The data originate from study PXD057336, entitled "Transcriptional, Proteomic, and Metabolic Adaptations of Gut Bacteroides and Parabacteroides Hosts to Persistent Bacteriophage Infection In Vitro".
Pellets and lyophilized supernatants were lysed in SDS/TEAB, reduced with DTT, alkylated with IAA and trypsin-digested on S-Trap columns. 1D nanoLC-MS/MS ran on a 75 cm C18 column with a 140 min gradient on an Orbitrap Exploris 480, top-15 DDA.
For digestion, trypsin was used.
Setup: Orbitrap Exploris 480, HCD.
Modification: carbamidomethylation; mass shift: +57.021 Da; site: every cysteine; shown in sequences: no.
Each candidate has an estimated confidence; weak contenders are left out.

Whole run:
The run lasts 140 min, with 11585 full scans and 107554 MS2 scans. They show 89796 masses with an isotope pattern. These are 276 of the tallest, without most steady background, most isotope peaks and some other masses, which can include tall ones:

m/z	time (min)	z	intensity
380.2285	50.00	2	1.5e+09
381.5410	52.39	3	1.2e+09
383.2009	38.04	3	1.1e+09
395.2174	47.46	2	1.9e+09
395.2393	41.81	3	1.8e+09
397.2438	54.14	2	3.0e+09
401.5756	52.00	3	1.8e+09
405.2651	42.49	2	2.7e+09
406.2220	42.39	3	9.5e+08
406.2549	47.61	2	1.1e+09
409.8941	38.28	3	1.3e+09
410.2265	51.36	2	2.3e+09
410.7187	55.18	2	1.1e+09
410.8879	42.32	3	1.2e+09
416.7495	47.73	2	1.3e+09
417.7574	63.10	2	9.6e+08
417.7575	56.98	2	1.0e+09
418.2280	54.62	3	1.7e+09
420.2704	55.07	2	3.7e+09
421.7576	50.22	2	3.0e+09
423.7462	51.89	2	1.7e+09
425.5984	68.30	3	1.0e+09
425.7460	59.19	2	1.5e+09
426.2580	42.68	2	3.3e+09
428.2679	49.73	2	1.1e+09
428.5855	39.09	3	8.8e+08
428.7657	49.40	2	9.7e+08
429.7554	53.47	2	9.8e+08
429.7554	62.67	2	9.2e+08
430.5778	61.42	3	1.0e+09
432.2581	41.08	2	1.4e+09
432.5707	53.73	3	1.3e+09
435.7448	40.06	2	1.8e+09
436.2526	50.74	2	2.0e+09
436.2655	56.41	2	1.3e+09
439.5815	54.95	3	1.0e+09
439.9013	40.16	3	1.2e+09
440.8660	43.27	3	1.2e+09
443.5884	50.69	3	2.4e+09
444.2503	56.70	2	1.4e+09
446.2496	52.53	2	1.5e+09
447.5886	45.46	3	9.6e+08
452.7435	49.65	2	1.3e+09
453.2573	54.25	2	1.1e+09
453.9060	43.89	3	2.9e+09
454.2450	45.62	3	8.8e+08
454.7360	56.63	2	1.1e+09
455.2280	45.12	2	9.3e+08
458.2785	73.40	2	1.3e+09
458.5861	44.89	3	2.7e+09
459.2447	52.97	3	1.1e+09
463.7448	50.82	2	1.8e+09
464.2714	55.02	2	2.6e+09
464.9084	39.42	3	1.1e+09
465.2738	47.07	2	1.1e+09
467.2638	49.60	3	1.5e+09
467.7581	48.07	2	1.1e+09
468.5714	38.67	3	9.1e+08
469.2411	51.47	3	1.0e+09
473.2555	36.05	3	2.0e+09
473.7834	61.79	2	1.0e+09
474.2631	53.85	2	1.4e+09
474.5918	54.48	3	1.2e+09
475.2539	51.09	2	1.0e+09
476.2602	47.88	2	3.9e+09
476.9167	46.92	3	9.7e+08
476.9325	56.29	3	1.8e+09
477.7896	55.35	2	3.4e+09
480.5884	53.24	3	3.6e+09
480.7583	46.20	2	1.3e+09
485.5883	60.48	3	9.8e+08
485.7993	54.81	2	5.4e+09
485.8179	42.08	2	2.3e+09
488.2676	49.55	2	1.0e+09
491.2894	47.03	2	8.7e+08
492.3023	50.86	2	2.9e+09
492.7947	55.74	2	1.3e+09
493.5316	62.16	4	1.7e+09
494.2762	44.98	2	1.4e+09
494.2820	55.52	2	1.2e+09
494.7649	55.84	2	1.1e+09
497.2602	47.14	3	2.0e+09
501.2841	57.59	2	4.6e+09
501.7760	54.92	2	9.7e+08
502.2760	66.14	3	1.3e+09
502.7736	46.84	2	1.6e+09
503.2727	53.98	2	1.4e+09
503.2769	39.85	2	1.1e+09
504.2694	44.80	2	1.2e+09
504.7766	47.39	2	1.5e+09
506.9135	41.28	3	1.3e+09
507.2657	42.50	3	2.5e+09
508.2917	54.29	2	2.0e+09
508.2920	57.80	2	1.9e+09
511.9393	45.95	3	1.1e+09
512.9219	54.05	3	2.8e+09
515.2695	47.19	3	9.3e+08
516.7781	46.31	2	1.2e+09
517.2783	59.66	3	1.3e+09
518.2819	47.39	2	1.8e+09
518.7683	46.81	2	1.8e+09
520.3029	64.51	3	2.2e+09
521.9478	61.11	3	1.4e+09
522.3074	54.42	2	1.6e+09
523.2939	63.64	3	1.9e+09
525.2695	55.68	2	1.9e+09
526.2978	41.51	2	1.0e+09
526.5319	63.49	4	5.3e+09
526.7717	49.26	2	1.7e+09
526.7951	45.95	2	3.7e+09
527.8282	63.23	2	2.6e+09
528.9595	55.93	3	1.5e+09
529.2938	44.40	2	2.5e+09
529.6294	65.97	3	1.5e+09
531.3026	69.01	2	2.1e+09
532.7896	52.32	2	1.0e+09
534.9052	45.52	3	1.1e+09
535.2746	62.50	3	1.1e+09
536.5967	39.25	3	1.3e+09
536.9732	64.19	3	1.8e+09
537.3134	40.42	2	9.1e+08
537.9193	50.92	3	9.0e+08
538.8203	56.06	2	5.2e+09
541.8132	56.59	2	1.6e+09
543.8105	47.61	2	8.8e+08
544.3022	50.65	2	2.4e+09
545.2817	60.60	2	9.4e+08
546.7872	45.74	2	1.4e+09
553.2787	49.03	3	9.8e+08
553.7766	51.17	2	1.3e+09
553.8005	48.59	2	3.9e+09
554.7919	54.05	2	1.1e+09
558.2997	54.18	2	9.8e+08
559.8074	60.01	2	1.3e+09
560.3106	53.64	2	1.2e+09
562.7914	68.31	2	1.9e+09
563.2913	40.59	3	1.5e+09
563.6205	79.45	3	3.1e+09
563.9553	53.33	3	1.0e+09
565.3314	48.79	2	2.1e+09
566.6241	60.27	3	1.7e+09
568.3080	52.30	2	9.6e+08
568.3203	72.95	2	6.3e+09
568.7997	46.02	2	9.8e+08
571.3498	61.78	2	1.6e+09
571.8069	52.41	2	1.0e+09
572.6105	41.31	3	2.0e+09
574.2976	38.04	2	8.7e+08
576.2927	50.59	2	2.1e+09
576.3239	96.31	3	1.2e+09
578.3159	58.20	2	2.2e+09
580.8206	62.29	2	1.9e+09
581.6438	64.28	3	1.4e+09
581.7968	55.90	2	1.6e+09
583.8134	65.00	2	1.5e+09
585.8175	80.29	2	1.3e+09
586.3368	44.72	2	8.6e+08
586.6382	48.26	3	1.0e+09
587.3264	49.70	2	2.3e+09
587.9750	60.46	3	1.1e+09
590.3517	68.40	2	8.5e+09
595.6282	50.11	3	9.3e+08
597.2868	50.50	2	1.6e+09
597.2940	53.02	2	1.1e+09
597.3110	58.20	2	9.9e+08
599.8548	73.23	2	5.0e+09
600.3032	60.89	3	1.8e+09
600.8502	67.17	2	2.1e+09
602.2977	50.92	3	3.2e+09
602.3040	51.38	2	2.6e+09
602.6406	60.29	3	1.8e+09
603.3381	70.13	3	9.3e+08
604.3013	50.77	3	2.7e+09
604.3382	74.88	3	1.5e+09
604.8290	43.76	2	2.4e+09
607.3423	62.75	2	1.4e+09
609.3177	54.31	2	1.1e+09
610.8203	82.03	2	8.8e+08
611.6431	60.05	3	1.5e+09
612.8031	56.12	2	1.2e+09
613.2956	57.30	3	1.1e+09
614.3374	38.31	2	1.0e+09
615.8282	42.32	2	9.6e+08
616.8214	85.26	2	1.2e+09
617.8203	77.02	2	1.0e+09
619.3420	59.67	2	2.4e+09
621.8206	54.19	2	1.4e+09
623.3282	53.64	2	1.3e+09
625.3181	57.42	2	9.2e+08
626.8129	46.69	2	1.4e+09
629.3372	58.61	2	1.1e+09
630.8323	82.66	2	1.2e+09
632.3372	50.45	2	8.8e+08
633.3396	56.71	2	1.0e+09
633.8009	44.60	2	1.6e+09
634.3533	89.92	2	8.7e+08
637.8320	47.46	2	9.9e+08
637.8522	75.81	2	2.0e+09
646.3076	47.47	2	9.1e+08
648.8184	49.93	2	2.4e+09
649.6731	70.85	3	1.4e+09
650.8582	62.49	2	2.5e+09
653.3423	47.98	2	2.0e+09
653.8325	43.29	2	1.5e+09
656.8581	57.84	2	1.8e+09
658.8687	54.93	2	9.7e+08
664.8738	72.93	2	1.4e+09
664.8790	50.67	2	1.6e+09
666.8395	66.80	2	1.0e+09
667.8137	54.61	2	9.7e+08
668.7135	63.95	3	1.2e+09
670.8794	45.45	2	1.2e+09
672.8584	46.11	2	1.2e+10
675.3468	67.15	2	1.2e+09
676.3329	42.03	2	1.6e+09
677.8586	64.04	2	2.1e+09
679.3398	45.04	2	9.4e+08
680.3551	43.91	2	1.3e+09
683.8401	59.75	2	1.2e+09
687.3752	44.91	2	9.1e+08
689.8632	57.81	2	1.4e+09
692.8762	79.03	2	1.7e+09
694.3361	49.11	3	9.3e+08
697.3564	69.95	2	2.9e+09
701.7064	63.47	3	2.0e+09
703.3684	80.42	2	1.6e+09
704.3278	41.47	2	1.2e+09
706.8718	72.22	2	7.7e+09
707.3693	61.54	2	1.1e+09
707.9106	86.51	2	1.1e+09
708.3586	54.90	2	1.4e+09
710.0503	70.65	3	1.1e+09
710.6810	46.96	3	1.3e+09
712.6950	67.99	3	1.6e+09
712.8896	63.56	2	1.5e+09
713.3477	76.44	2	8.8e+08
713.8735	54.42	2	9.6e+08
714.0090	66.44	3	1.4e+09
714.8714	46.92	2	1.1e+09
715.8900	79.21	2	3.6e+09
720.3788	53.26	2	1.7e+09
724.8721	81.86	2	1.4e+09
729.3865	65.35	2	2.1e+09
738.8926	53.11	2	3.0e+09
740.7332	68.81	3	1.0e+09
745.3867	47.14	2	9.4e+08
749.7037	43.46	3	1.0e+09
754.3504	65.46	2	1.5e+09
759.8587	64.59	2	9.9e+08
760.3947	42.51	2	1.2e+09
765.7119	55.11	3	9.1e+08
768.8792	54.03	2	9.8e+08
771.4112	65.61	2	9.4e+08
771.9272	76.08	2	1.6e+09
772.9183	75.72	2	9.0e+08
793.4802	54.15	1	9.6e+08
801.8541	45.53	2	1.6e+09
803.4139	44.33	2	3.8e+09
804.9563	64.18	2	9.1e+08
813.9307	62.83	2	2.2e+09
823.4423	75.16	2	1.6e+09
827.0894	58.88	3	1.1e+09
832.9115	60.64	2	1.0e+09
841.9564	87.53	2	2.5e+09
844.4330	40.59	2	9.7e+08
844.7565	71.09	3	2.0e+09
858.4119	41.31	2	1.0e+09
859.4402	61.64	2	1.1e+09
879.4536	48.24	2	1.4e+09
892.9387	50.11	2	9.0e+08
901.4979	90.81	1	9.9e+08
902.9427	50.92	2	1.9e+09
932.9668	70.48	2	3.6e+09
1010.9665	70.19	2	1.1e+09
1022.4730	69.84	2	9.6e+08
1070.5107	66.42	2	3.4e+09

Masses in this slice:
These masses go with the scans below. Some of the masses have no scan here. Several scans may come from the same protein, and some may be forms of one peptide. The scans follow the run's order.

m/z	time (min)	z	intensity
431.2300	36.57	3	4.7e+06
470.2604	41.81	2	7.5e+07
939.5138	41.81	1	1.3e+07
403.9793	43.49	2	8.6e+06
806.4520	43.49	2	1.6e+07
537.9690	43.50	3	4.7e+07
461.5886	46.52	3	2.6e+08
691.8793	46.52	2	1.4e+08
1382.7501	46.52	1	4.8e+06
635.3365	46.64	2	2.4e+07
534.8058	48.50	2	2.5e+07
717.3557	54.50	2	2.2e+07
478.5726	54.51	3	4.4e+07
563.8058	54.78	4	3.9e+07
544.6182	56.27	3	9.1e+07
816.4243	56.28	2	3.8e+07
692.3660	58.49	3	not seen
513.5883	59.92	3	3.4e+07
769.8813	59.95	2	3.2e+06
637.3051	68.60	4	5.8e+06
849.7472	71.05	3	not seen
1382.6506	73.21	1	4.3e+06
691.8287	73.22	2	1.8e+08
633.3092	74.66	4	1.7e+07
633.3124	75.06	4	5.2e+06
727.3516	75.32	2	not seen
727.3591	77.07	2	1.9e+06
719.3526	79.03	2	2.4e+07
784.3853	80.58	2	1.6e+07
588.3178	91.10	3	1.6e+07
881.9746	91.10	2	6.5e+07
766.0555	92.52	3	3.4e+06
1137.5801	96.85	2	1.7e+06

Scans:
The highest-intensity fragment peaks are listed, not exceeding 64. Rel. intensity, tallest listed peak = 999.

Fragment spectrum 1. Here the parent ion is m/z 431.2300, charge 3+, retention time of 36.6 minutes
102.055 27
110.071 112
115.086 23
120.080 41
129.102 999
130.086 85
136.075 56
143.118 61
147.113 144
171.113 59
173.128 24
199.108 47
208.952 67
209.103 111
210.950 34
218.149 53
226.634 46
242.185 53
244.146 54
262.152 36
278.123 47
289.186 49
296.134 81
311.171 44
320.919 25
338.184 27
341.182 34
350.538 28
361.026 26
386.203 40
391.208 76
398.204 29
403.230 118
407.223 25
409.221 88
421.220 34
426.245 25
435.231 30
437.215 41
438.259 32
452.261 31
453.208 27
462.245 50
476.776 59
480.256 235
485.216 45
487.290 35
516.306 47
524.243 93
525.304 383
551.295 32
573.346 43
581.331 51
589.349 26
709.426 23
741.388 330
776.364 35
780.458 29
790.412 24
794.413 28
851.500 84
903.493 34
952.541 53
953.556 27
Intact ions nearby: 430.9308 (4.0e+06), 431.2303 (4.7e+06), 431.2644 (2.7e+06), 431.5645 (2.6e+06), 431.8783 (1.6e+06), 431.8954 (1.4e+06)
Peptide: AHSIAAQ[Ammonia-loss]GGINAAK
ID confidence: likely, 70%
Protein: succinate dehydrogenase (DW712_13515, A0A3E4L2U7, Bacteroides intestinalis), if the peptide is right
Identified fragments:
110.071,imm(H)
129.102,y1-H2O
130.086,y1-NH3
147.113,y1
209.103,b2
218.149,y2
278.123,b3-H2O
289.186,y3
296.134,b3
338.184,internal HSI
386.203,y4-NH3
391.208,b4-H2O
398.204,y9-NH3^2
403.230,y4
409.221,b4
452.261,a5
462.245,b5-H2O
480.256,b5
551.295,b6
741.388,y8
776.364,b9

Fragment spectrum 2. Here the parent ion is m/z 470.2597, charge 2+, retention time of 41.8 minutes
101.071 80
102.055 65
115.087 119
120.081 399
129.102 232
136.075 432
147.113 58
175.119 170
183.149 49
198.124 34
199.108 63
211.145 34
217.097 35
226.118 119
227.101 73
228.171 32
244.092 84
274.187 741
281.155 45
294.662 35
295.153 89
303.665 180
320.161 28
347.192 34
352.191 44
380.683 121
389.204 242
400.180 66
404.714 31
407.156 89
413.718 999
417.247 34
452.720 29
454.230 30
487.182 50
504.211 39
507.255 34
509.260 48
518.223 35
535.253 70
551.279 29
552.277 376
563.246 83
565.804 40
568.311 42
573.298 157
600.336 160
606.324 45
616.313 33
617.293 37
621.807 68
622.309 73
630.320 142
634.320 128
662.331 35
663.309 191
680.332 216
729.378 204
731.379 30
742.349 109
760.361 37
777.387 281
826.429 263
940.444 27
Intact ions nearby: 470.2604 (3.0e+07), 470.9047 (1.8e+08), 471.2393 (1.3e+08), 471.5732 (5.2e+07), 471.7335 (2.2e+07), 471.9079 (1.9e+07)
Peptide: IPEGPVAEK
ID confidence: near certain, 99%
Protein: succinate dehydrogenase (DW712_13515, A0A3E4L2U7, Bacteroides intestinalis)
Identified fragments:
102.055,imm(E)
129.102,y1-H2O
147.113,y1
183.149,a2
211.145,b2
347.192,y3
404.714,y8-H2O^2
413.718,y8^2
551.279,internal PEGPVA
600.336,y6
729.378,y7
826.429,y8
Likely co-fragmented peptide: VKNEYPQYDVR [z=3] - y1 175.119, b2 228.171, y2 274.187, y4 552.277, b5 634.320, y5 680.332, y6 777.387

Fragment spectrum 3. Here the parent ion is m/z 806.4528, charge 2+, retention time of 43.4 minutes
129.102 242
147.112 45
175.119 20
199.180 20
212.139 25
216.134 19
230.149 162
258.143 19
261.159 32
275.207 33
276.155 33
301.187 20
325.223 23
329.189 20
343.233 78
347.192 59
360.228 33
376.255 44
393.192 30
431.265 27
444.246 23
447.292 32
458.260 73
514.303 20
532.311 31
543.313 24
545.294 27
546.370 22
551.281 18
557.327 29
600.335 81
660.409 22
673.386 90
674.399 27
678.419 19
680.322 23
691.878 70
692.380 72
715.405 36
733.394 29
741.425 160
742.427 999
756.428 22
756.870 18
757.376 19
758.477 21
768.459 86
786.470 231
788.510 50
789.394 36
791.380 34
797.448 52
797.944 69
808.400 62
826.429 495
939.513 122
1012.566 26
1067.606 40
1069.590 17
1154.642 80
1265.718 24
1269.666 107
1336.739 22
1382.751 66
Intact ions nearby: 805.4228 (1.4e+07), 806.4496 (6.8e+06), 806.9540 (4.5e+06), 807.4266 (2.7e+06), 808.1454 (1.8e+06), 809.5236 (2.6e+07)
Against scan 2, this peptide measures about 672.39 Da heavier. The peaks in common include that scan's y1, y3, y6 and y8.
Peptide: TKIDSKIPEGPVAEK
ID confidence: near certain, 99%
Protein: succinate dehydrogenase (DW712_13515, A0A3E4L2U7, Bacteroides intestinalis)
Identified fragments:
129.102,y1-H2O
147.112,y1
212.139,b2-H2O
216.134,internal SK
230.149,b2
258.143,y2-H2O
276.155,y2
325.223,b3-H2O
343.233,b3
347.192,y3
444.246,internal KIDS
458.260,b4
543.313,y5
545.294,b5
551.281,internal PEGPVA
600.335,y6
673.386,b6
691.878,y13^2
692.380,y13^2+i
733.394,b14^2
758.477,a7
768.459,b7-H2O
786.470,b7
797.448,parent-H2O^2
797.944,parent-NH3^2
826.429,y8
939.513,y9
1012.566,b9
1067.606,y10
1069.590,b10
1154.642,y11
1265.718,b12
1269.666,y12
1336.739,b13
1382.751,y13

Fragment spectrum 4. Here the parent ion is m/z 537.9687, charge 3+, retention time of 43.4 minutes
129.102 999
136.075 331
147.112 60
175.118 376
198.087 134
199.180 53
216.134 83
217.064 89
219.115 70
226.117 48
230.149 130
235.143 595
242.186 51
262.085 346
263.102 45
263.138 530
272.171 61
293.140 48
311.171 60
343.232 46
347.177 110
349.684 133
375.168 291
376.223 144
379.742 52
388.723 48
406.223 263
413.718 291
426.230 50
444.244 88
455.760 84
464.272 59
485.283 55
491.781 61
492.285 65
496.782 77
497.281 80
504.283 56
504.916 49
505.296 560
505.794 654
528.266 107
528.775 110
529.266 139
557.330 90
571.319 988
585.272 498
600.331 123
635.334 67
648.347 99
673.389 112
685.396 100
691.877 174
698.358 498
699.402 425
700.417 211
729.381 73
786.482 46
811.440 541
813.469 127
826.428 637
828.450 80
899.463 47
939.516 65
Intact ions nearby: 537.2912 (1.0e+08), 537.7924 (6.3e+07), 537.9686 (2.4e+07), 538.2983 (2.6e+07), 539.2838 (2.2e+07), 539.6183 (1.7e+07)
The same neutral mass as scan 3, in a different charge state and at about the same time. Recurring here: scan 3's b3, b6, b7, y1, y6, y8, y9 and y13^2.
Peptide: TKIDSKIPEGPVAEK
ID confidence: near certain, 98%
Protein: succinate dehydrogenase (DW712_13515, A0A3E4L2U7, Bacteroides intestinalis)
Identified fragments:
129.102,y1-H2O
147.112,y1
230.149,b2
343.232,b3
413.718,y8^2
504.283,y14^3
528.266,b5-NH3
600.331,y6
635.334,y12^2
673.389,b6
691.877,y13^2
729.381,y7
786.482,b7
826.428,y8
939.516,y9

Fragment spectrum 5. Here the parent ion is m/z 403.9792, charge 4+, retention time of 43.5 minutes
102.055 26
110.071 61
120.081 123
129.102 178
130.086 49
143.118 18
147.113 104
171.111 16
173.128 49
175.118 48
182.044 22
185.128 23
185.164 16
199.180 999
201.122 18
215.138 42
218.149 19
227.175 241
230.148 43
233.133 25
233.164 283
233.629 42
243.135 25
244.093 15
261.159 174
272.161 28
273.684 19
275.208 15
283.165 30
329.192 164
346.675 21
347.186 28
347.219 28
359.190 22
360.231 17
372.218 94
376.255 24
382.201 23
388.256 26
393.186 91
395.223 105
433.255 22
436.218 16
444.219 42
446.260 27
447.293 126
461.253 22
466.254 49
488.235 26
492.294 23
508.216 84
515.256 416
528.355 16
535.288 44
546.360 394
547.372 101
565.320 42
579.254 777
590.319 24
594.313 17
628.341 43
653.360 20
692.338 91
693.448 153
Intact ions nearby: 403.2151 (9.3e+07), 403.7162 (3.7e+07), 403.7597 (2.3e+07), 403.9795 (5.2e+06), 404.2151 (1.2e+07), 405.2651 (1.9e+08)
Peptide: TKIDSKIPEGPVAEK isolated at M+1
ID confidence: toss-up, 50%
Protein: succinate dehydrogenase (DW712_13515, A0A3E4L2U7, Bacteroides intestinalis), if the peptide is right
Identified fragments:
102.055,imm(E)
129.102,y1-H2O
130.086,y1-NH3
147.113,y1
230.148,b2
272.161,y5^2
347.186,y3
433.255,b8-H2O^2
446.260,y4
461.253,y9-H2O^2
535.288,b10^2

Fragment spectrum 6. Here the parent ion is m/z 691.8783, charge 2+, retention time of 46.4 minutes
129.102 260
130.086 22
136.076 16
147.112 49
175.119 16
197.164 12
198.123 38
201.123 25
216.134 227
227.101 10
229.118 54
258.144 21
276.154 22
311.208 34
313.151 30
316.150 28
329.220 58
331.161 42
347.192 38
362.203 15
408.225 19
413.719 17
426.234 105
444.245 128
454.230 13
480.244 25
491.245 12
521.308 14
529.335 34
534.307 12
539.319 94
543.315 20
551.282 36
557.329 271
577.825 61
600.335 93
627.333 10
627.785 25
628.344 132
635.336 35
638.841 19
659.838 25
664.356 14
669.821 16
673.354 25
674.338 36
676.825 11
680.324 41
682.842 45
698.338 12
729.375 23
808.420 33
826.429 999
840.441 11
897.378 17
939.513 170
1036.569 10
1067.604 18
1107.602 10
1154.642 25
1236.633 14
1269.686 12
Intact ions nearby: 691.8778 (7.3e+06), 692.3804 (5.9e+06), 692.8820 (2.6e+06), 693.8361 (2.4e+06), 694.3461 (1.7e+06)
Against scan 4, the neutral mass is about 229.14 Da lighter. Recurring here: scan 4's y1, y6, y7, y8, y8^2, y9 and y12^2. Shifted by that mass: that scan's b6 to 444.245 (b4 here), b7 to 557.329 (b5 here).
Peptide: IDSKIPEGPVAEK
ID confidence: near certain, 99%
Protein: succinate dehydrogenase (DW712_13515, A0A3E4L2U7, Bacteroides intestinalis)
Identified fragments:
129.102,y1-H2O
130.086,y1-NH3
147.112,y1
198.123,internal SK-H2O
201.123,a2
216.134,internal SK
227.101,internal PE
229.118,b2
258.144,y2-H2O
276.154,y2
311.208,internal SKI-H2O
313.151,internal DSK-H2O
316.150,b3
329.220,internal SKI
331.161,internal DSK
347.192,y3
413.719,y8^2
426.234,b4-H2O
444.245,b4
480.244,internal PEGPV
529.335,a5
534.307,y10^2
539.319,b5-H2O
543.315,y5
551.282,internal PEGPVA
557.329,b5
577.825,y11^2
600.335,y6
635.336,y12^2
729.375,y7
808.420,y8-H2O
826.429,y8
840.441,b8
939.513,y9
1036.569,b10
1067.604,y10
1107.602,b11
1154.642,y11
1236.633,b12

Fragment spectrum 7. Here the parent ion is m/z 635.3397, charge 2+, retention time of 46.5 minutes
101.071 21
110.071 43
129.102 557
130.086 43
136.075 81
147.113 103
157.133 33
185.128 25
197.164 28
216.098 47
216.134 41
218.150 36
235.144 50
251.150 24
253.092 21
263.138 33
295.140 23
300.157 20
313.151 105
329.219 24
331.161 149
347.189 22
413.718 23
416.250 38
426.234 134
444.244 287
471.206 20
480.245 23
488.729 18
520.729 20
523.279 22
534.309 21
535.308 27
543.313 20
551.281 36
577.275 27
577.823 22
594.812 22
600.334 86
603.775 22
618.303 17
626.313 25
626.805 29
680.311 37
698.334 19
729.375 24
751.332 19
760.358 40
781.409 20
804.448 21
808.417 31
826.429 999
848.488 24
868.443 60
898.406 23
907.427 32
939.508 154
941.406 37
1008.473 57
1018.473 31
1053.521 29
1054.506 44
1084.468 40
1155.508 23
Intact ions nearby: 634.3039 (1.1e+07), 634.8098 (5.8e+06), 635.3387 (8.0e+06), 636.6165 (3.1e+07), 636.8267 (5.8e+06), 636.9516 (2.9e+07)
Relative to scan 6, this peptide measures about 113.08 Da lighter. Recurring here: that scan's y5, y6, y7, y8, y8^2, y9, y10^2 and y11^2. Moved by the same mass: that scan's b4 to 331.161 (b3 here), b5 to 444.244 (b4 here).
Peptide: DSKIPEGPVAEK
ID confidence: near certain, 99%
Protein: succinate dehydrogenase (DW712_13515, A0A3E4L2U7, Bacteroides intestinalis)
Identified fragments:
129.102,y1-H2O
130.086,y1-NH3
147.113,y1
216.134,internal SK
300.157,internal VAE
313.151,b3-H2O
329.219,internal SKI
331.161,b3
347.189,y3
413.718,y8^2
416.250,a4
426.234,b4-H2O
444.244,b4
480.245,internal PEGPV
534.309,y10^2
543.313,y5
551.281,internal PEGPVA
577.823,y11^2
600.334,y6
729.375,y7
808.417,y8-H2O
826.429,y8
939.508,y9

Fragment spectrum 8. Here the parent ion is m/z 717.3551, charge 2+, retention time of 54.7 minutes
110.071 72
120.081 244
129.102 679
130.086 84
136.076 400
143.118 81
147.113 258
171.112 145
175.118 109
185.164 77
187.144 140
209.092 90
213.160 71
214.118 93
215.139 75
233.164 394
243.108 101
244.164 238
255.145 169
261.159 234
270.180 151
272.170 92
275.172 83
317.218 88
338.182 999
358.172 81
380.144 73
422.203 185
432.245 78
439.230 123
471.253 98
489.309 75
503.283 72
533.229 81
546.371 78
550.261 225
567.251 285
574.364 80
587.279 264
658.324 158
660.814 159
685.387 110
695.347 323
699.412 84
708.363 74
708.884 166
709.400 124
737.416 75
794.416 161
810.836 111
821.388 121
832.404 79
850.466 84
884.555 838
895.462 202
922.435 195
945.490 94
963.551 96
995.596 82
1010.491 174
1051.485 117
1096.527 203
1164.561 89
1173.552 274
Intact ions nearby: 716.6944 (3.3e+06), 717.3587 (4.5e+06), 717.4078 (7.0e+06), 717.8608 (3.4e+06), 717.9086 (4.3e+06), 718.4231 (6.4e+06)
Peptide: LFYDTVKGGDYR
ID confidence: near certain, 99%
Protein: succinate dehydrogenase (DW712_13515, A0A3E4L2U7, Bacteroides intestinalis)
Identified fragments:
120.081,imm(F)
136.076,imm(Y)
175.118,y1
233.164,a2
261.159,b2
338.182,y2
358.172,internal KGGD
380.144,internal YDT
439.230,y8-H2O^2
567.251,y5
587.279,y10^2
660.814,y11^2
695.347,y6
794.416,y7
895.462,y8
1010.491,y9
1096.527,b10
1173.552,y10
Likely co-fragmented peptide: AVVLETYGSGNAPR [z=2] - b2 171.112, b3 270.180, y2 272.170, y7 658.324, y8 821.388, y9 922.435, y10 1051.485, y11 1164.561

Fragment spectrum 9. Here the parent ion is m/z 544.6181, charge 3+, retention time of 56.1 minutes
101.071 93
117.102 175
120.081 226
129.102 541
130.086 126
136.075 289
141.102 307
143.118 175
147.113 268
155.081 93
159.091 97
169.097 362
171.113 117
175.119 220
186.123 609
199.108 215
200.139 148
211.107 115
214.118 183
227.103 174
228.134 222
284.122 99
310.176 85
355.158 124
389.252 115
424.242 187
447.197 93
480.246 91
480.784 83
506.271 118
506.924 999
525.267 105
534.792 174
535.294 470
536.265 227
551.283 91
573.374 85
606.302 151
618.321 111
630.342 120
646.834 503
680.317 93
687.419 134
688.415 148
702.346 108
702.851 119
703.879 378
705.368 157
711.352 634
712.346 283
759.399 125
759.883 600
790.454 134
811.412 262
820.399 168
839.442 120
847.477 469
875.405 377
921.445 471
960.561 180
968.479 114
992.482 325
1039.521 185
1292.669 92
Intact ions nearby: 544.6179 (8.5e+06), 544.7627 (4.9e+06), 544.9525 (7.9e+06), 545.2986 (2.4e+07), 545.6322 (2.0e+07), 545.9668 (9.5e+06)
Compared with scan 2, this peptide measures about 692.33 Da heavier. Recurring here: scan 2's y1. Shifted by that mass, divided by the ion's charge: that scan's y3 to 1039.521 (y8 here), y6 to 1292.669 (y11 here), y8^2 to 759.883 (y13^2 here).
Peptide: IPEGPVAEKWTNYK
ID confidence: near certain, 99%
Protein: succinate dehydrogenase (DW712_13515, A0A3E4L2U7, Bacteroides intestinalis)
Identified fragments:
129.102,y1-H2O
130.086,y1-NH3
136.075,imm(Y)
147.113,y1
159.091,imm(W)
284.122,internal PEG
310.176,y2
480.246,internal PEGPV
506.924,y13^3
525.267,y4
551.283,internal PEGPVA
618.321,y10^2
646.834,y11^2
702.346,y12-H2O^2
702.851,y12-H2O^2+i
711.352,y5
759.883,y13^2
839.442,y6
968.479,y7
1039.521,y8
1292.669,y11

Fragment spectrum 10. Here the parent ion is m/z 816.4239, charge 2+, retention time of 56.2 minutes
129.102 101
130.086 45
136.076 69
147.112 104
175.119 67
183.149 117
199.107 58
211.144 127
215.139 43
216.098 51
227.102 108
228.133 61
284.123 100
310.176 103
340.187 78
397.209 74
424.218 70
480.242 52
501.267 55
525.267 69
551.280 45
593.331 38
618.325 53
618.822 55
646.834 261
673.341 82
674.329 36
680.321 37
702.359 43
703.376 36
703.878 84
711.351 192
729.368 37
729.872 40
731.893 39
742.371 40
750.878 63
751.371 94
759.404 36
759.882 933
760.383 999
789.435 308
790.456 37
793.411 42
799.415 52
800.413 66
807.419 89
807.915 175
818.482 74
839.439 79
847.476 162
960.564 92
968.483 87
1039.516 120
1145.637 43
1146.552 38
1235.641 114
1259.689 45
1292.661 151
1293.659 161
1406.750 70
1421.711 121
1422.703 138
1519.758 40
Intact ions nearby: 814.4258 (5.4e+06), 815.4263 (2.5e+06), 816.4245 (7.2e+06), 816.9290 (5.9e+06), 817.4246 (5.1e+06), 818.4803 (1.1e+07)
Same neutral mass as scan 9, at another charge and at about the same time. Shared peaks include scan 9's y5, y6, y7, y8, y10^2, y11, y11^2 and y13^2.
Peptide: IPEGPVAEKWTNYK
ID confidence: near certain, 99%
Protein: succinate dehydrogenase (DW712_13515, A0A3E4L2U7, Bacteroides intestinalis)
Identified fragments:
129.102,y1-H2O
130.086,y1-NH3
136.076,imm(Y)
147.112,y1
183.149,a2
199.107,internal PE-CO
211.144,b2
216.098,internal TN
227.102,internal PE
284.123,internal PEG
310.176,y2
340.187,b3
397.209,b4
424.218,y3
480.242,internal PEGPV
525.267,y4
551.280,internal PEGPVA
593.331,b6
618.325,y10^2
618.822,y10^2+i
646.834,y11^2
702.359,y12-H2O^2
711.351,y5
750.878,y13-H2O^2
751.371,y13-NH3^2
759.882,y13^2
760.383,y13^2+i
793.411,b8
807.419,parent-H2O^2
807.915,parent-NH3^2
839.439,y6
968.483,y7
1039.516,y8
1235.641,y10
1292.661,y11
1293.659,y11+i
1421.711,y12
1422.703,y12+i

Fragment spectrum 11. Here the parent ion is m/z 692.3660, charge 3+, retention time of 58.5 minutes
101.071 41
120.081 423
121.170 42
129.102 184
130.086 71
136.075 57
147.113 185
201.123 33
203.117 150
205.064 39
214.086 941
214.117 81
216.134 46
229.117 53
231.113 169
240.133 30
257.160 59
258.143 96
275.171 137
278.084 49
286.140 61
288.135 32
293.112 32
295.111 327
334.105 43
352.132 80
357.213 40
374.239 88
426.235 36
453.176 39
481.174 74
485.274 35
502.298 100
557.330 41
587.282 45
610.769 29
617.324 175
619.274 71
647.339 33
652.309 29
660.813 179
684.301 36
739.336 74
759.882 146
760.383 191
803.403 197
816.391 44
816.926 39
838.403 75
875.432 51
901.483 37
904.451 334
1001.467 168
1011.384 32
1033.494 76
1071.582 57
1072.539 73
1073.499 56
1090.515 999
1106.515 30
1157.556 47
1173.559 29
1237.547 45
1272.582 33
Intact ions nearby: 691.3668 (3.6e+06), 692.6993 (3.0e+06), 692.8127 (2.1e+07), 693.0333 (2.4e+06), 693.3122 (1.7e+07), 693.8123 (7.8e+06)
Relative to scan 6, the neutral mass is about 692.33 Da heavier. Shared peaks include that scan's b2, b5 and y1. Moved by the same mass, divided by the ion's charge: scan 6's y8^2 to 759.882 (y13^2 here).
Peptide: IDSKIPEGPVAEKWTNYK
ID confidence: toss-up, 60%
Protein: succinate dehydrogenase (DW712_13515, A0A3E4L2U7, Bacteroides intestinalis), if the peptide is right
Identified fragments:
129.102,y1-H2O
130.086,y1-NH3
136.075,imm(Y)
147.113,y1
201.123,a2
214.117,b4-NH3^2
229.117,b2
426.235,b4-H2O
557.330,b5
759.882,y13^2
760.383,y13^2+i
Likely co-fragmented peptide: FM[Oxidation]GETWDQVQK [z=2] - y2 275.171, b2 295.111, b3 352.132, y3 374.239, b4 481.174, y4 502.298, y5 617.324, y6 803.403, y7 904.451, b8 1011.384, y8 1033.494, y9 1090.515, y10 1237.547

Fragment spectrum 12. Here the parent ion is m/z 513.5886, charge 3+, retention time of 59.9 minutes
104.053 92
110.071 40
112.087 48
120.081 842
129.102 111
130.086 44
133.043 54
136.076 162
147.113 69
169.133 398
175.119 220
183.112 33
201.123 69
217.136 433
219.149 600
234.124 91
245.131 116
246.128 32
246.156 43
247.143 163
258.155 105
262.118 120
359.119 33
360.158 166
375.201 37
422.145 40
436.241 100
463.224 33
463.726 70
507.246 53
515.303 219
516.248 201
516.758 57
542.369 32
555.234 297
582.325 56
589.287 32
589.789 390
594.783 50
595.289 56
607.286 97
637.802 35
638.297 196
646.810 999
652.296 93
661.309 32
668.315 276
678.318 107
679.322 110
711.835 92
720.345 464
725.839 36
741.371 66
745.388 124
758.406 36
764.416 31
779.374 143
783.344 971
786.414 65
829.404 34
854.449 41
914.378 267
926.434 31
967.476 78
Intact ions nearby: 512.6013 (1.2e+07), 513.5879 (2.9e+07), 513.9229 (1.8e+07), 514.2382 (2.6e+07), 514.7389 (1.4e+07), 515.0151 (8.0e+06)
Peptide: VFNFCIQDSPRR
ID confidence: near certain, 99%
Protein: succinate dehydrogenase (DW712_13515, A0A3E4L2U7, Bacteroides intestinalis)
Identified fragments:
112.087,imm(R-NH3)
120.081,imm(F)
133.043,imm(C(cam))
175.119,y1
219.149,a2
234.124,internal FN-CO
247.143,b2
258.155,y4^2
262.118,internal FN
422.145,internal NFC
436.241,y7^2
507.246,y8-H2O^2
515.303,y4
589.789,y9^2
637.802,y10-H2O^2
638.297,y10-NH3^2
646.810,y10^2
711.835,y11-NH3^2
720.345,y11^2
854.449,y7-NH3
Likely co-fragmented peptide: LMDIGCYR [z=2] - b2 245.131, b3 360.158, y4 555.234, y5 668.315, y6 783.344, y7 914.378

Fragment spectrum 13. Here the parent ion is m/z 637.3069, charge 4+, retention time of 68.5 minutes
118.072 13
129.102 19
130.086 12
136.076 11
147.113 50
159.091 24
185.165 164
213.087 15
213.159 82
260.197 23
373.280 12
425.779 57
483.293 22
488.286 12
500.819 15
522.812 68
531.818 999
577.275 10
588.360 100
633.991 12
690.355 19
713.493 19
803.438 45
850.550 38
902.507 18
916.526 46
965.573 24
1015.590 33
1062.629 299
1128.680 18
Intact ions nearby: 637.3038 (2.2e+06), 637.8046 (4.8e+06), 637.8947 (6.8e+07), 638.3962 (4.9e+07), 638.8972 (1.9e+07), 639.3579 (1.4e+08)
Peptide: GAWM[Oxidation]ANPAMVQIHPTCIPVHGDK
ID confidence: long shot, 30%
Runners-up: GAWMANPAM[Oxidation]VQIHPTCIPVHGDK (long shot, 30%); CAGPCVGLQSHEDYLKNIDEIK (long shot, 10%)
Protein: succinate dehydrogenase (DW712_13515, A0A3E4L2U7, Bacteroides intestinalis), if the peptide is right
Identified fragments, assuming the first:
129.102,y1-H2O
130.086,y1-NH3
147.113,y1
159.091,imm(W)
633.991,y17^3
Likely co-fragmented peptide: VLPDHNLLLIK [z=2] - b2 213.159, y2 260.197, y3 373.280, y6 713.493, y7 850.550, b8 902.507, y8 965.573, b9 1015.590, y9 1062.629, b10 1128.680

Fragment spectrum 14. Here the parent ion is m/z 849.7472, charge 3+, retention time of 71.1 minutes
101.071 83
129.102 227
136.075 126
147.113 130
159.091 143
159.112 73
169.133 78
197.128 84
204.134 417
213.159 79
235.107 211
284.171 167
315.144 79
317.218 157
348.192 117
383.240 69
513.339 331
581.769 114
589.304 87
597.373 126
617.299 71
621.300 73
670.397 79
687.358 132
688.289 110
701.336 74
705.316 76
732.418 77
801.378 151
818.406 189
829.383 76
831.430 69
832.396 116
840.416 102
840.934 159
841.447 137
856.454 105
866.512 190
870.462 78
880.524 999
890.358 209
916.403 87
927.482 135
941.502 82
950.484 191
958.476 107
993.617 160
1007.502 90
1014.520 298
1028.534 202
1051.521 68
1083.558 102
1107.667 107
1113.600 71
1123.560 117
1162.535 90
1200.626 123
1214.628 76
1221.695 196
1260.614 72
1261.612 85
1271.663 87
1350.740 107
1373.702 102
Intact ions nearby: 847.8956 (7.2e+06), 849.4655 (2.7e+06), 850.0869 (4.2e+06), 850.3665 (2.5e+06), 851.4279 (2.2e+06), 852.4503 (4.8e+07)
Peptide: GAWM[Oxidation]ANPAMVQIHPTCIPVHGDK isolated at M+1
ID confidence: very likely, 85%
Protein: succinate dehydrogenase (DW712_13515, A0A3E4L2U7, Bacteroides intestinalis)
Identified fragments:
101.071,a2
129.102,y1-H2O
147.113,y1
159.091,imm(W)
315.144,b3
687.358,y12^2
950.484,y17^2
1007.502,y18^2
1123.560,y10
1260.614,y11
1261.612,y11+i
1373.702,y12

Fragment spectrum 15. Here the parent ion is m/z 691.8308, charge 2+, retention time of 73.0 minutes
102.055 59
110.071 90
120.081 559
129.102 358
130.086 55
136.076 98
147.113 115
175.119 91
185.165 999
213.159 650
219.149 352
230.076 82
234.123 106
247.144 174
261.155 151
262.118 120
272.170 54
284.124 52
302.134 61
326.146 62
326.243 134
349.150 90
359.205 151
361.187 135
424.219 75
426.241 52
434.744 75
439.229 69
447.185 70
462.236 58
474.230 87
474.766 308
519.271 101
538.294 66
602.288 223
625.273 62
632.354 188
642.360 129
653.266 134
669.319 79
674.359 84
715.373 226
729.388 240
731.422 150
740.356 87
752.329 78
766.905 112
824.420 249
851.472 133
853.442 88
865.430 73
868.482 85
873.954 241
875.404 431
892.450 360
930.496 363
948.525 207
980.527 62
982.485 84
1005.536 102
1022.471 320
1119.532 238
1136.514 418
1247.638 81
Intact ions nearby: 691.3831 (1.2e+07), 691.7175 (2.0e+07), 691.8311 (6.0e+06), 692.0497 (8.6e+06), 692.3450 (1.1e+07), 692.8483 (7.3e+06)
Compared with scan 12, this peptide measures about 156.10 Da lighter. Shared peaks include scan 12's b2 and y1. Moved by the same mass: scan 12's y4 to 359.205 (y3 here).
Peptide: VFNFCIQDSPR
ID confidence: near certain, 99%
Protein: succinate dehydrogenase (DW712_13515, A0A3E4L2U7, Bacteroides intestinalis)
Identified fragments:
120.081,imm(F)
175.119,y1
219.149,a2
247.144,b2
272.170,y2
359.205,y3
361.187,b3
474.230,y4
602.288,y5
715.373,y6
875.404,y7
1022.471,y8
1136.514,y9
Likely co-fragmented peptide: LVLVDSVVKHELASSAYNK [z=3] - y1 147.113, b2 213.159, y2 261.155, b3 326.243, y3 424.219, y6 669.319, y7 740.356, y8 853.442, y9 982.485, y11 1247.638

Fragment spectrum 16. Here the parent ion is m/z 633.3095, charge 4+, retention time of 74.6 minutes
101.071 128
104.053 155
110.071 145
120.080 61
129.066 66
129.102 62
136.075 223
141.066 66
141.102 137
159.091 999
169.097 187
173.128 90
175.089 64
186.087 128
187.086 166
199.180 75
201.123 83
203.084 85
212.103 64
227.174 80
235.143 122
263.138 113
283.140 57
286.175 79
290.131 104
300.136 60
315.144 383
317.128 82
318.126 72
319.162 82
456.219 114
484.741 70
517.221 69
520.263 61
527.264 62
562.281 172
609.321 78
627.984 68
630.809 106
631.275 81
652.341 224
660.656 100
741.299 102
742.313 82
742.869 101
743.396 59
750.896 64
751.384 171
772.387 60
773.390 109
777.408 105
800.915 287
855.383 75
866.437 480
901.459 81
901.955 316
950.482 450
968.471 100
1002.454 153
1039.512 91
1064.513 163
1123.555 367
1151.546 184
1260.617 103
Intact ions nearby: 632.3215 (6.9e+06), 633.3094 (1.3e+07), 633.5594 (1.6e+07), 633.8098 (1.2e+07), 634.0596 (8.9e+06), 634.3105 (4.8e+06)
Peptide: GAWMANPAMVQIHPTCIPVHGDK
ID confidence: near certain, 99%
Protein: succinate dehydrogenase (DW712_13515, A0A3E4L2U7, Bacteroides intestinalis)
Identified fragments:
101.071,a2
104.053,imm(M)
110.071,imm(H)
129.066,b2
129.102,y1-H2O
141.102,internal PA-CO
159.091,imm(W)
169.097,internal PA
175.089,internal MA-CO
186.087,internal AN
203.084,internal MA
212.103,internal NP
283.140,internal ANP
290.131,internal WM-CO
300.136,internal PAM
315.144,b3
317.128,internal MAN
318.126,internal WM
319.162,y3
456.219,y4
517.221,b5
527.264,internal PAMVQ
562.281,y10^2
630.809,y11^2
652.341,y6
742.869,y13-NH3^2
751.384,y13^2
800.915,y14^2
866.437,y15^2
901.955,y16^2
950.482,y17^2
1123.555,y10
1260.617,y11

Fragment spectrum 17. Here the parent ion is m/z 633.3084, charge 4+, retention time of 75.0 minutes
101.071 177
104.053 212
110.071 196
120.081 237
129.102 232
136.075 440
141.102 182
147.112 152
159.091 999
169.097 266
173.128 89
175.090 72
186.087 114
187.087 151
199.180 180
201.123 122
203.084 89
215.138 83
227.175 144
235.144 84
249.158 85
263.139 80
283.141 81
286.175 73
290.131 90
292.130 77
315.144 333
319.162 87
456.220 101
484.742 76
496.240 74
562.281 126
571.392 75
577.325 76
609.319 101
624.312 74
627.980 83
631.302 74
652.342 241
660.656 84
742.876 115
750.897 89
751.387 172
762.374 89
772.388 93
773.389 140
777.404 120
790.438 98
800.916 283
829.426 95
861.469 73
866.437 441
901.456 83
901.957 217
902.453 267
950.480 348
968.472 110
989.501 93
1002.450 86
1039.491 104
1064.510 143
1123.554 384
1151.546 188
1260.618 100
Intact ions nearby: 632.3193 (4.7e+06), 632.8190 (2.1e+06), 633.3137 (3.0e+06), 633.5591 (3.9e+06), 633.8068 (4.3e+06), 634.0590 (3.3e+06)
Same precursor as scan 16 and at about the same time. The peaks in common include that scan's y10, y10^2, y11, y13^2, y14^2, y15^2, y16^2 and y17^2.
Peptide: GAWMANPAMVQIHPTCIPVHGDK
ID confidence: near certain, 99%
Protein: succinate dehydrogenase (DW712_13515, A0A3E4L2U7, Bacteroides intestinalis)
Identified fragments:
101.071,a2
104.053,imm(M)
110.071,imm(H)
129.102,y1-H2O
141.102,internal PA-CO
147.112,y1
159.091,imm(W)
169.097,internal PA
175.090,internal MA-CO
186.087,internal AN
203.084,internal MA
283.141,internal ANP
315.144,b3
319.162,y3
456.220,y4
562.281,y10^2
652.342,y6
742.876,y13-NH3^2
751.387,y13^2
800.916,y14^2
866.437,y15^2
901.957,y16^2
902.453,y16^2+i
950.480,y17^2
1123.554,y10
1260.618,y11

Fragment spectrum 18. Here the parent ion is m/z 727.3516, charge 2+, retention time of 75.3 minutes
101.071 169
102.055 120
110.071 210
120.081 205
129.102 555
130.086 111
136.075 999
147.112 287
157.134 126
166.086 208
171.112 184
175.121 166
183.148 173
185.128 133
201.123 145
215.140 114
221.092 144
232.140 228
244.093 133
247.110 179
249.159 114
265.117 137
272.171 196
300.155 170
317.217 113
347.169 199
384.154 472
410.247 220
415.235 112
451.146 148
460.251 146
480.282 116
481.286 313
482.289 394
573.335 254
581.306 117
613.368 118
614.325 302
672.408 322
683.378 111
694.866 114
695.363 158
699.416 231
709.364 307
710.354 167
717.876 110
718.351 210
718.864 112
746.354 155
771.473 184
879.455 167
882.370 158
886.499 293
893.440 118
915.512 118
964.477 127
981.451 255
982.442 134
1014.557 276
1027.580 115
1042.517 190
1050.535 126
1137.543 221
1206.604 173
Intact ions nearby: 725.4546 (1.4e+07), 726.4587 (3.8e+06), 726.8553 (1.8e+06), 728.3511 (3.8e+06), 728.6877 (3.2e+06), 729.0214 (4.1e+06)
Peptide: YEM[Oxidation]QDVVIIDGR
ID confidence: toss-up, 50%
Runners-up: YEM[Oxidation]QDVVLIDGR (toss-up, 50%)
The I/L forms fit the peaks equally well.
Protein: succinate dehydrogenase (DW712_13515, A0A3E4L2U7, Bacteroides intestinalis)
Identified fragments, assuming the first:
101.071,imm(Q)
102.055,imm(E)
136.075,imm(Y)
175.121,y1
232.140,y2
265.117,a2
347.169,y3
460.251,y4
573.335,y5
581.306,y10^2
672.408,y6
718.351,parent-H2O^2
771.473,y7
886.499,y8
1014.557,y9

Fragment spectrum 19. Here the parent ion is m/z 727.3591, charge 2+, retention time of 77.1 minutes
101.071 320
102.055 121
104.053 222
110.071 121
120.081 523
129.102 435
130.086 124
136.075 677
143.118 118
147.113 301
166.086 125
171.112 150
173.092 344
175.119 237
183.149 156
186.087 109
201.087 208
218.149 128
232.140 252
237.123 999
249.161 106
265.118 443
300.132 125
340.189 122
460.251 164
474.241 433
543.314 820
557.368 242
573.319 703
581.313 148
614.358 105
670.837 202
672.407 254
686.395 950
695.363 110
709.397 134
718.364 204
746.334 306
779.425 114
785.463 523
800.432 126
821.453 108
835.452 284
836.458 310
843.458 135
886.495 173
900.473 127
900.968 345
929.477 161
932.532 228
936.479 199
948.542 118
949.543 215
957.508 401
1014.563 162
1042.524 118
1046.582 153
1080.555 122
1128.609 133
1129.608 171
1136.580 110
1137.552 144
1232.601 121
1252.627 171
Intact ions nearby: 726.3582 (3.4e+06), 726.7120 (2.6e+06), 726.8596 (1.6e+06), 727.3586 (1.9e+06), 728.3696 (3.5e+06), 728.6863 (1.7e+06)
Peptide: YEM[Oxidation]QDVVIIDGR
ID confidence: toss-up, 45%
Runners-up: YEM[Oxidation]QDVVLIDGR (toss-up, 45%)
The I/L forms fit the peaks equally well.
Protein: succinate dehydrogenase (DW712_13515, A0A3E4L2U7, Bacteroides intestinalis)
Identified fragments, assuming the first:
101.071,imm(Q)
102.055,imm(E)
104.053,imm(M)
136.075,imm(Y)
175.119,y1
232.140,y2
265.118,a2
460.251,y4
672.407,y6
886.495,y8
1014.563,y9
Likely co-fragmented peptide: NGQTAFVNSNTNFVLVNQGR [z=3] - b3 300.132, y4 474.241, y6 686.395, y7 785.463, y8 932.532

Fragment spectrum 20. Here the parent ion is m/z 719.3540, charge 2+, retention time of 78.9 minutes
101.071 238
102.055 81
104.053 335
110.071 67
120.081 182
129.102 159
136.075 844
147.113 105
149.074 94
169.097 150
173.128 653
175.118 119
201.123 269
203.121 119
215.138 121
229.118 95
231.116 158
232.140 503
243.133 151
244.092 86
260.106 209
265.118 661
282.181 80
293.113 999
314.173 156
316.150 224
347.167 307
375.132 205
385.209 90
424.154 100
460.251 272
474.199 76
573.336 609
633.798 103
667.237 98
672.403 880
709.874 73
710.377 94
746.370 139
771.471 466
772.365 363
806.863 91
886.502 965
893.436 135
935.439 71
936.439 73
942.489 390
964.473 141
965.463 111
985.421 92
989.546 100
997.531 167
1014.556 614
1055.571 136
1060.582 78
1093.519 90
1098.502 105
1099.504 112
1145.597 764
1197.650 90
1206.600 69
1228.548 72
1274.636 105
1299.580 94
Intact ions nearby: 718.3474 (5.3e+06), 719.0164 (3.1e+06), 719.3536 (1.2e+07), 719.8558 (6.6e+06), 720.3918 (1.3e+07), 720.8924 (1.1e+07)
Peptide: YEMQDVVIIDGR
ID confidence: toss-up, 50%
Runners-up: YEMQDVVLIDGR (toss-up, 50%)
The I/L forms fit the peaks equally well.
Protein: succinate dehydrogenase (DW712_13515, A0A3E4L2U7, Bacteroides intestinalis)
Identified fragments, assuming the first:
101.071,imm(Q)
102.055,imm(E)
104.053,imm(M)
136.075,imm(Y)
175.118,y1
201.123,internal ID-CO
229.118,internal ID
232.140,y2
244.092,internal QD
260.106,internal MQ
265.118,a2
293.113,b2
314.173,internal DVV
347.167,y3
375.132,internal MQD
424.154,b3
460.251,y4
474.199,internal MQDV
573.336,y5
667.237,b5
672.403,y6
771.471,y7
886.502,y8
997.531,y9-NH3
1014.556,y9
1145.597,y10
1274.636,y11

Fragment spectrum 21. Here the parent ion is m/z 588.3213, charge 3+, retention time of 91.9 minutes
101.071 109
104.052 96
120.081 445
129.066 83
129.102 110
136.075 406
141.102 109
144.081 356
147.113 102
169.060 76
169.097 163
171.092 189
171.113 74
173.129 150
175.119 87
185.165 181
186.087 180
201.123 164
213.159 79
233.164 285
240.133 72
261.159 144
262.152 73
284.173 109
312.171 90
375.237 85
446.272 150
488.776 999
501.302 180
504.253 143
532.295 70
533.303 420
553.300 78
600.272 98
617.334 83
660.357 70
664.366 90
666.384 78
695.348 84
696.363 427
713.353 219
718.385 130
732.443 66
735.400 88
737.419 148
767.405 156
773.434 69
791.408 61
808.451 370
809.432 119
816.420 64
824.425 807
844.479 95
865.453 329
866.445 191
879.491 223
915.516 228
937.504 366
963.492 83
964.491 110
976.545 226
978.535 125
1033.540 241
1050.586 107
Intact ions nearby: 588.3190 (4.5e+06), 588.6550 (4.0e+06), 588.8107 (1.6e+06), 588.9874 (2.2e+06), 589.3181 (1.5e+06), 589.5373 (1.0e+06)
Peptide: GQTGQQLLLGAYSALSR
ID confidence: near certain, 99%
Protein: succinate dehydrogenase (DW712_13515, A0A3E4L2U7, Bacteroides intestinalis)
Identified fragments:
101.071,imm(Q)
136.075,imm(Y)
169.060,b2-NH3
175.119,y1
186.087,b2
262.152,y2
375.237,y3
446.272,y4
533.303,y5
600.272,b6
695.348,b7-H2O
696.363,y6
713.353,b7
767.405,y7
824.425,y8
937.504,y9
978.535,b10-H2O
1050.586,y10

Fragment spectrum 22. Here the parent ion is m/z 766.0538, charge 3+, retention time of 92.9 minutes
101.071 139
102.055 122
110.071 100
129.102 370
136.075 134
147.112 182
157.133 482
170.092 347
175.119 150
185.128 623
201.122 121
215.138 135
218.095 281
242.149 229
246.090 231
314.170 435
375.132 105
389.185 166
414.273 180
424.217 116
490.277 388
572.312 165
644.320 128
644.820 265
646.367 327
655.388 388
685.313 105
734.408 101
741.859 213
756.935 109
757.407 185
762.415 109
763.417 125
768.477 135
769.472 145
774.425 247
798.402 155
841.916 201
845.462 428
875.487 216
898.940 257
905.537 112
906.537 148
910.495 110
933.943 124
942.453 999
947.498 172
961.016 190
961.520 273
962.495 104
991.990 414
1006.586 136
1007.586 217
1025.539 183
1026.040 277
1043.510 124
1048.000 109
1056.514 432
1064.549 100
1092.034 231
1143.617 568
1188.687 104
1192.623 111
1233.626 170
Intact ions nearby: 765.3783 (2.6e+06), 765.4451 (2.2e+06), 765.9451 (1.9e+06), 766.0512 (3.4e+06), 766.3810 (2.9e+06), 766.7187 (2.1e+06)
Peptide: LAEVSNSIIDQCVAQGVPFAR with a sodium ion in place of a proton (+21.982 Da); the site is not settled
ID confidence: very likely, 90%
Protein: succinate dehydrogenase (DW712_13515, A0A3E4L2U7, Bacteroides intestinalis)
Identified fragments:
101.071,imm(Q)
102.055,imm(E)
157.133,a2
175.119,y1
185.128,b2
201.122,internal SI
314.170,b3
490.277,y4
646.367,y6
685.313,y12^2
741.859,y13^2
774.425,y7
798.402,y14^2
841.916,y15^2
845.462,y8
898.940,y16^2
910.495,b9-NH3
933.943,y17-NH3^2
942.453,y17^2
991.990,y18^2
1048.000,y19-NH3^2
1056.514,y19^2
1092.034,y20^2

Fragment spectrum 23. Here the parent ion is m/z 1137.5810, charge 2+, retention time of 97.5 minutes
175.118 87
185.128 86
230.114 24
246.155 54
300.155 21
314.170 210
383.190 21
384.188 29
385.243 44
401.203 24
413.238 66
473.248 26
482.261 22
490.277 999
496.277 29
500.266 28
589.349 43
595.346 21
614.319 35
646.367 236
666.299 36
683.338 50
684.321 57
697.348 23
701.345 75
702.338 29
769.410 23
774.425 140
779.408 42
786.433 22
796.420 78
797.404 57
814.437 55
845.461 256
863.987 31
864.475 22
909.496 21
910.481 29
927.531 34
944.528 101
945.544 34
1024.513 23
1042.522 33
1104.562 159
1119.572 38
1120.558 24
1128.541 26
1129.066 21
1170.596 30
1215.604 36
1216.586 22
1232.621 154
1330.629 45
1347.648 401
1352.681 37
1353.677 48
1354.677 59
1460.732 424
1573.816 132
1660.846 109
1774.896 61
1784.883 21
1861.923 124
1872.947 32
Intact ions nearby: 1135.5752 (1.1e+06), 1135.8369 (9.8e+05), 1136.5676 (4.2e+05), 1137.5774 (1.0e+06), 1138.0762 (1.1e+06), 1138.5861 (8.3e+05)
Compared with scan 22, this peptide measures about 21.99 Da lighter. Shared peaks include that scan's b2, b3, y1, y4, y6, y7 and y8.
Peptide: LAEVSNSIIDQCVAQGVPFAR
ID confidence: near certain, 99%
Protein: succinate dehydrogenase (DW712_13515, A0A3E4L2U7, Bacteroides intestinalis)
Identified fragments:
175.118,y1
185.128,b2
246.155,y2
300.155,internal AEV
314.170,b3
385.243,a4
413.238,b4
473.248,y4-NH3
482.261,b5-H2O
490.277,y4
500.266,b5
589.349,y5
614.319,b6
646.367,y6
683.338,b7-H2O
684.321,b7-NH3
701.345,b7
774.425,y7
786.433,a8
796.420,b8-H2O
797.404,b8-NH3
814.437,b8
845.461,y8
909.496,b9-H2O
910.481,b9-NH3
944.528,y9
1104.562,y10
1129.066,parent-NH3^2
1170.596,b11
1215.604,y11-NH3
1232.621,y11
1330.629,b12
1347.648,y12
1460.732,y13
1573.816,y14
1660.846,y15
1774.896,y16
1784.883,b17
1861.923,y17

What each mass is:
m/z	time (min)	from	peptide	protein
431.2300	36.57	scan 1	AHSIAAQ[Ammonia-loss]GGINAAK (uncertain)	succinate dehydrogenase (A0A3E4L2U7), if the peptide is right
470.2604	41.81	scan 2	IPEGPVAEK	succinate dehydrogenase (A0A3E4L2U7)
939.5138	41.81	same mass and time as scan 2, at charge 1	IPEGPVAEK	succinate dehydrogenase (A0A3E4L2U7)
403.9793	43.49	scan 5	TKIDSKIPEGPVAEK isolated at M+1 (only a guess)	succinate dehydrogenase (A0A3E4L2U7), if the peptide is right
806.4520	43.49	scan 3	TKIDSKIPEGPVAEK	succinate dehydrogenase (A0A3E4L2U7)
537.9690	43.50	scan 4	TKIDSKIPEGPVAEK	succinate dehydrogenase (A0A3E4L2U7)
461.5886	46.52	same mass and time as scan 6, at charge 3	IDSKIPEGPVAEK	succinate dehydrogenase (A0A3E4L2U7)
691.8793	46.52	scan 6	IDSKIPEGPVAEK	succinate dehydrogenase (A0A3E4L2U7)
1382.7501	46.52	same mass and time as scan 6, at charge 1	IDSKIPEGPVAEK	succinate dehydrogenase (A0A3E4L2U7)
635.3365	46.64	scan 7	DSKIPEGPVAEK	succinate dehydrogenase (A0A3E4L2U7)
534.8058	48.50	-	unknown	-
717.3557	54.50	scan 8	LFYDTVKGGDYR	succinate dehydrogenase (A0A3E4L2U7)
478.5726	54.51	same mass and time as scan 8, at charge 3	LFYDTVKGGDYR	succinate dehydrogenase (A0A3E4L2U7)
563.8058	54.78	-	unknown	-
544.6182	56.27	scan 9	IPEGPVAEKWTNYK	succinate dehydrogenase (A0A3E4L2U7)
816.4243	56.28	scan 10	IPEGPVAEKWTNYK	succinate dehydrogenase (A0A3E4L2U7)
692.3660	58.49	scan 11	IDSKIPEGPVAEKWTNYK (uncertain)	succinate dehydrogenase (A0A3E4L2U7), if the peptide is right
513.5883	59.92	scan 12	VFNFCIQDSPRR	succinate dehydrogenase (A0A3E4L2U7)
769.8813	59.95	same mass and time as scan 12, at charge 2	VFNFCIQDSPRR	succinate dehydrogenase (A0A3E4L2U7)
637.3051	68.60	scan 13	GAWM[Oxidation]ANPAMVQIHPTCIPVHGDK (only a guess)	succinate dehydrogenase (A0A3E4L2U7), if the peptide is right
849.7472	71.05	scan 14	GAWM[Oxidation]ANPAMVQIHPTCIPVHGDK isolated at M+1	succinate dehydrogenase (A0A3E4L2U7)
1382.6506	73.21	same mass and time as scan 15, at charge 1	VFNFCIQDSPR	succinate dehydrogenase (A0A3E4L2U7)
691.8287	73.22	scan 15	VFNFCIQDSPR	succinate dehydrogenase (A0A3E4L2U7)
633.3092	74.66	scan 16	GAWMANPAMVQIHPTCIPVHGDK	succinate dehydrogenase (A0A3E4L2U7)
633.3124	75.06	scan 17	GAWMANPAMVQIHPTCIPVHGDK	succinate dehydrogenase (A0A3E4L2U7)
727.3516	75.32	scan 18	YEM[Oxidation]QDVVIIDGR (I or L uncertain)	succinate dehydrogenase (A0A3E4L2U7)
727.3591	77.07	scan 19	YEM[Oxidation]QDVVIIDGR (I or L uncertain)	succinate dehydrogenase (A0A3E4L2U7)
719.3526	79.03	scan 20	YEMQDVVIIDGR (I or L uncertain)	succinate dehydrogenase (A0A3E4L2U7)
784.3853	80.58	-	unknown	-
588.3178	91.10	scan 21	GQTGQQLLLGAYSALSR	succinate dehydrogenase (A0A3E4L2U7)
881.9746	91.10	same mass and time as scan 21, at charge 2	GQTGQQLLLGAYSALSR	succinate dehydrogenase (A0A3E4L2U7)
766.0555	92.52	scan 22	LAEVSNSIIDQCVAQGVPFAR with a sodium ion in place of a proton (+21.982 Da) (unlocalised)	succinate dehydrogenase (A0A3E4L2U7)
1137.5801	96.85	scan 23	LAEVSNSIIDQCVAQGVPFAR	succinate dehydrogenase (A0A3E4L2U7)

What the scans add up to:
- Scans 2, 3, 4, 6, 7, 8, 9, 10, 12, 14, 15, 16, 17, 18, 19, 20, 21, 22 and 23: 12 peptides of succinate dehydrogenase (DW712_13515, A0A3E4L2U7, Bacteroides intestinalis). These scans cover residues 2-21, 60-71, 97-108, 117-137, 161-177, 190-201 and 255-277 of its 659 residues. Scans 1, 5, 11 and 13 may belong here too.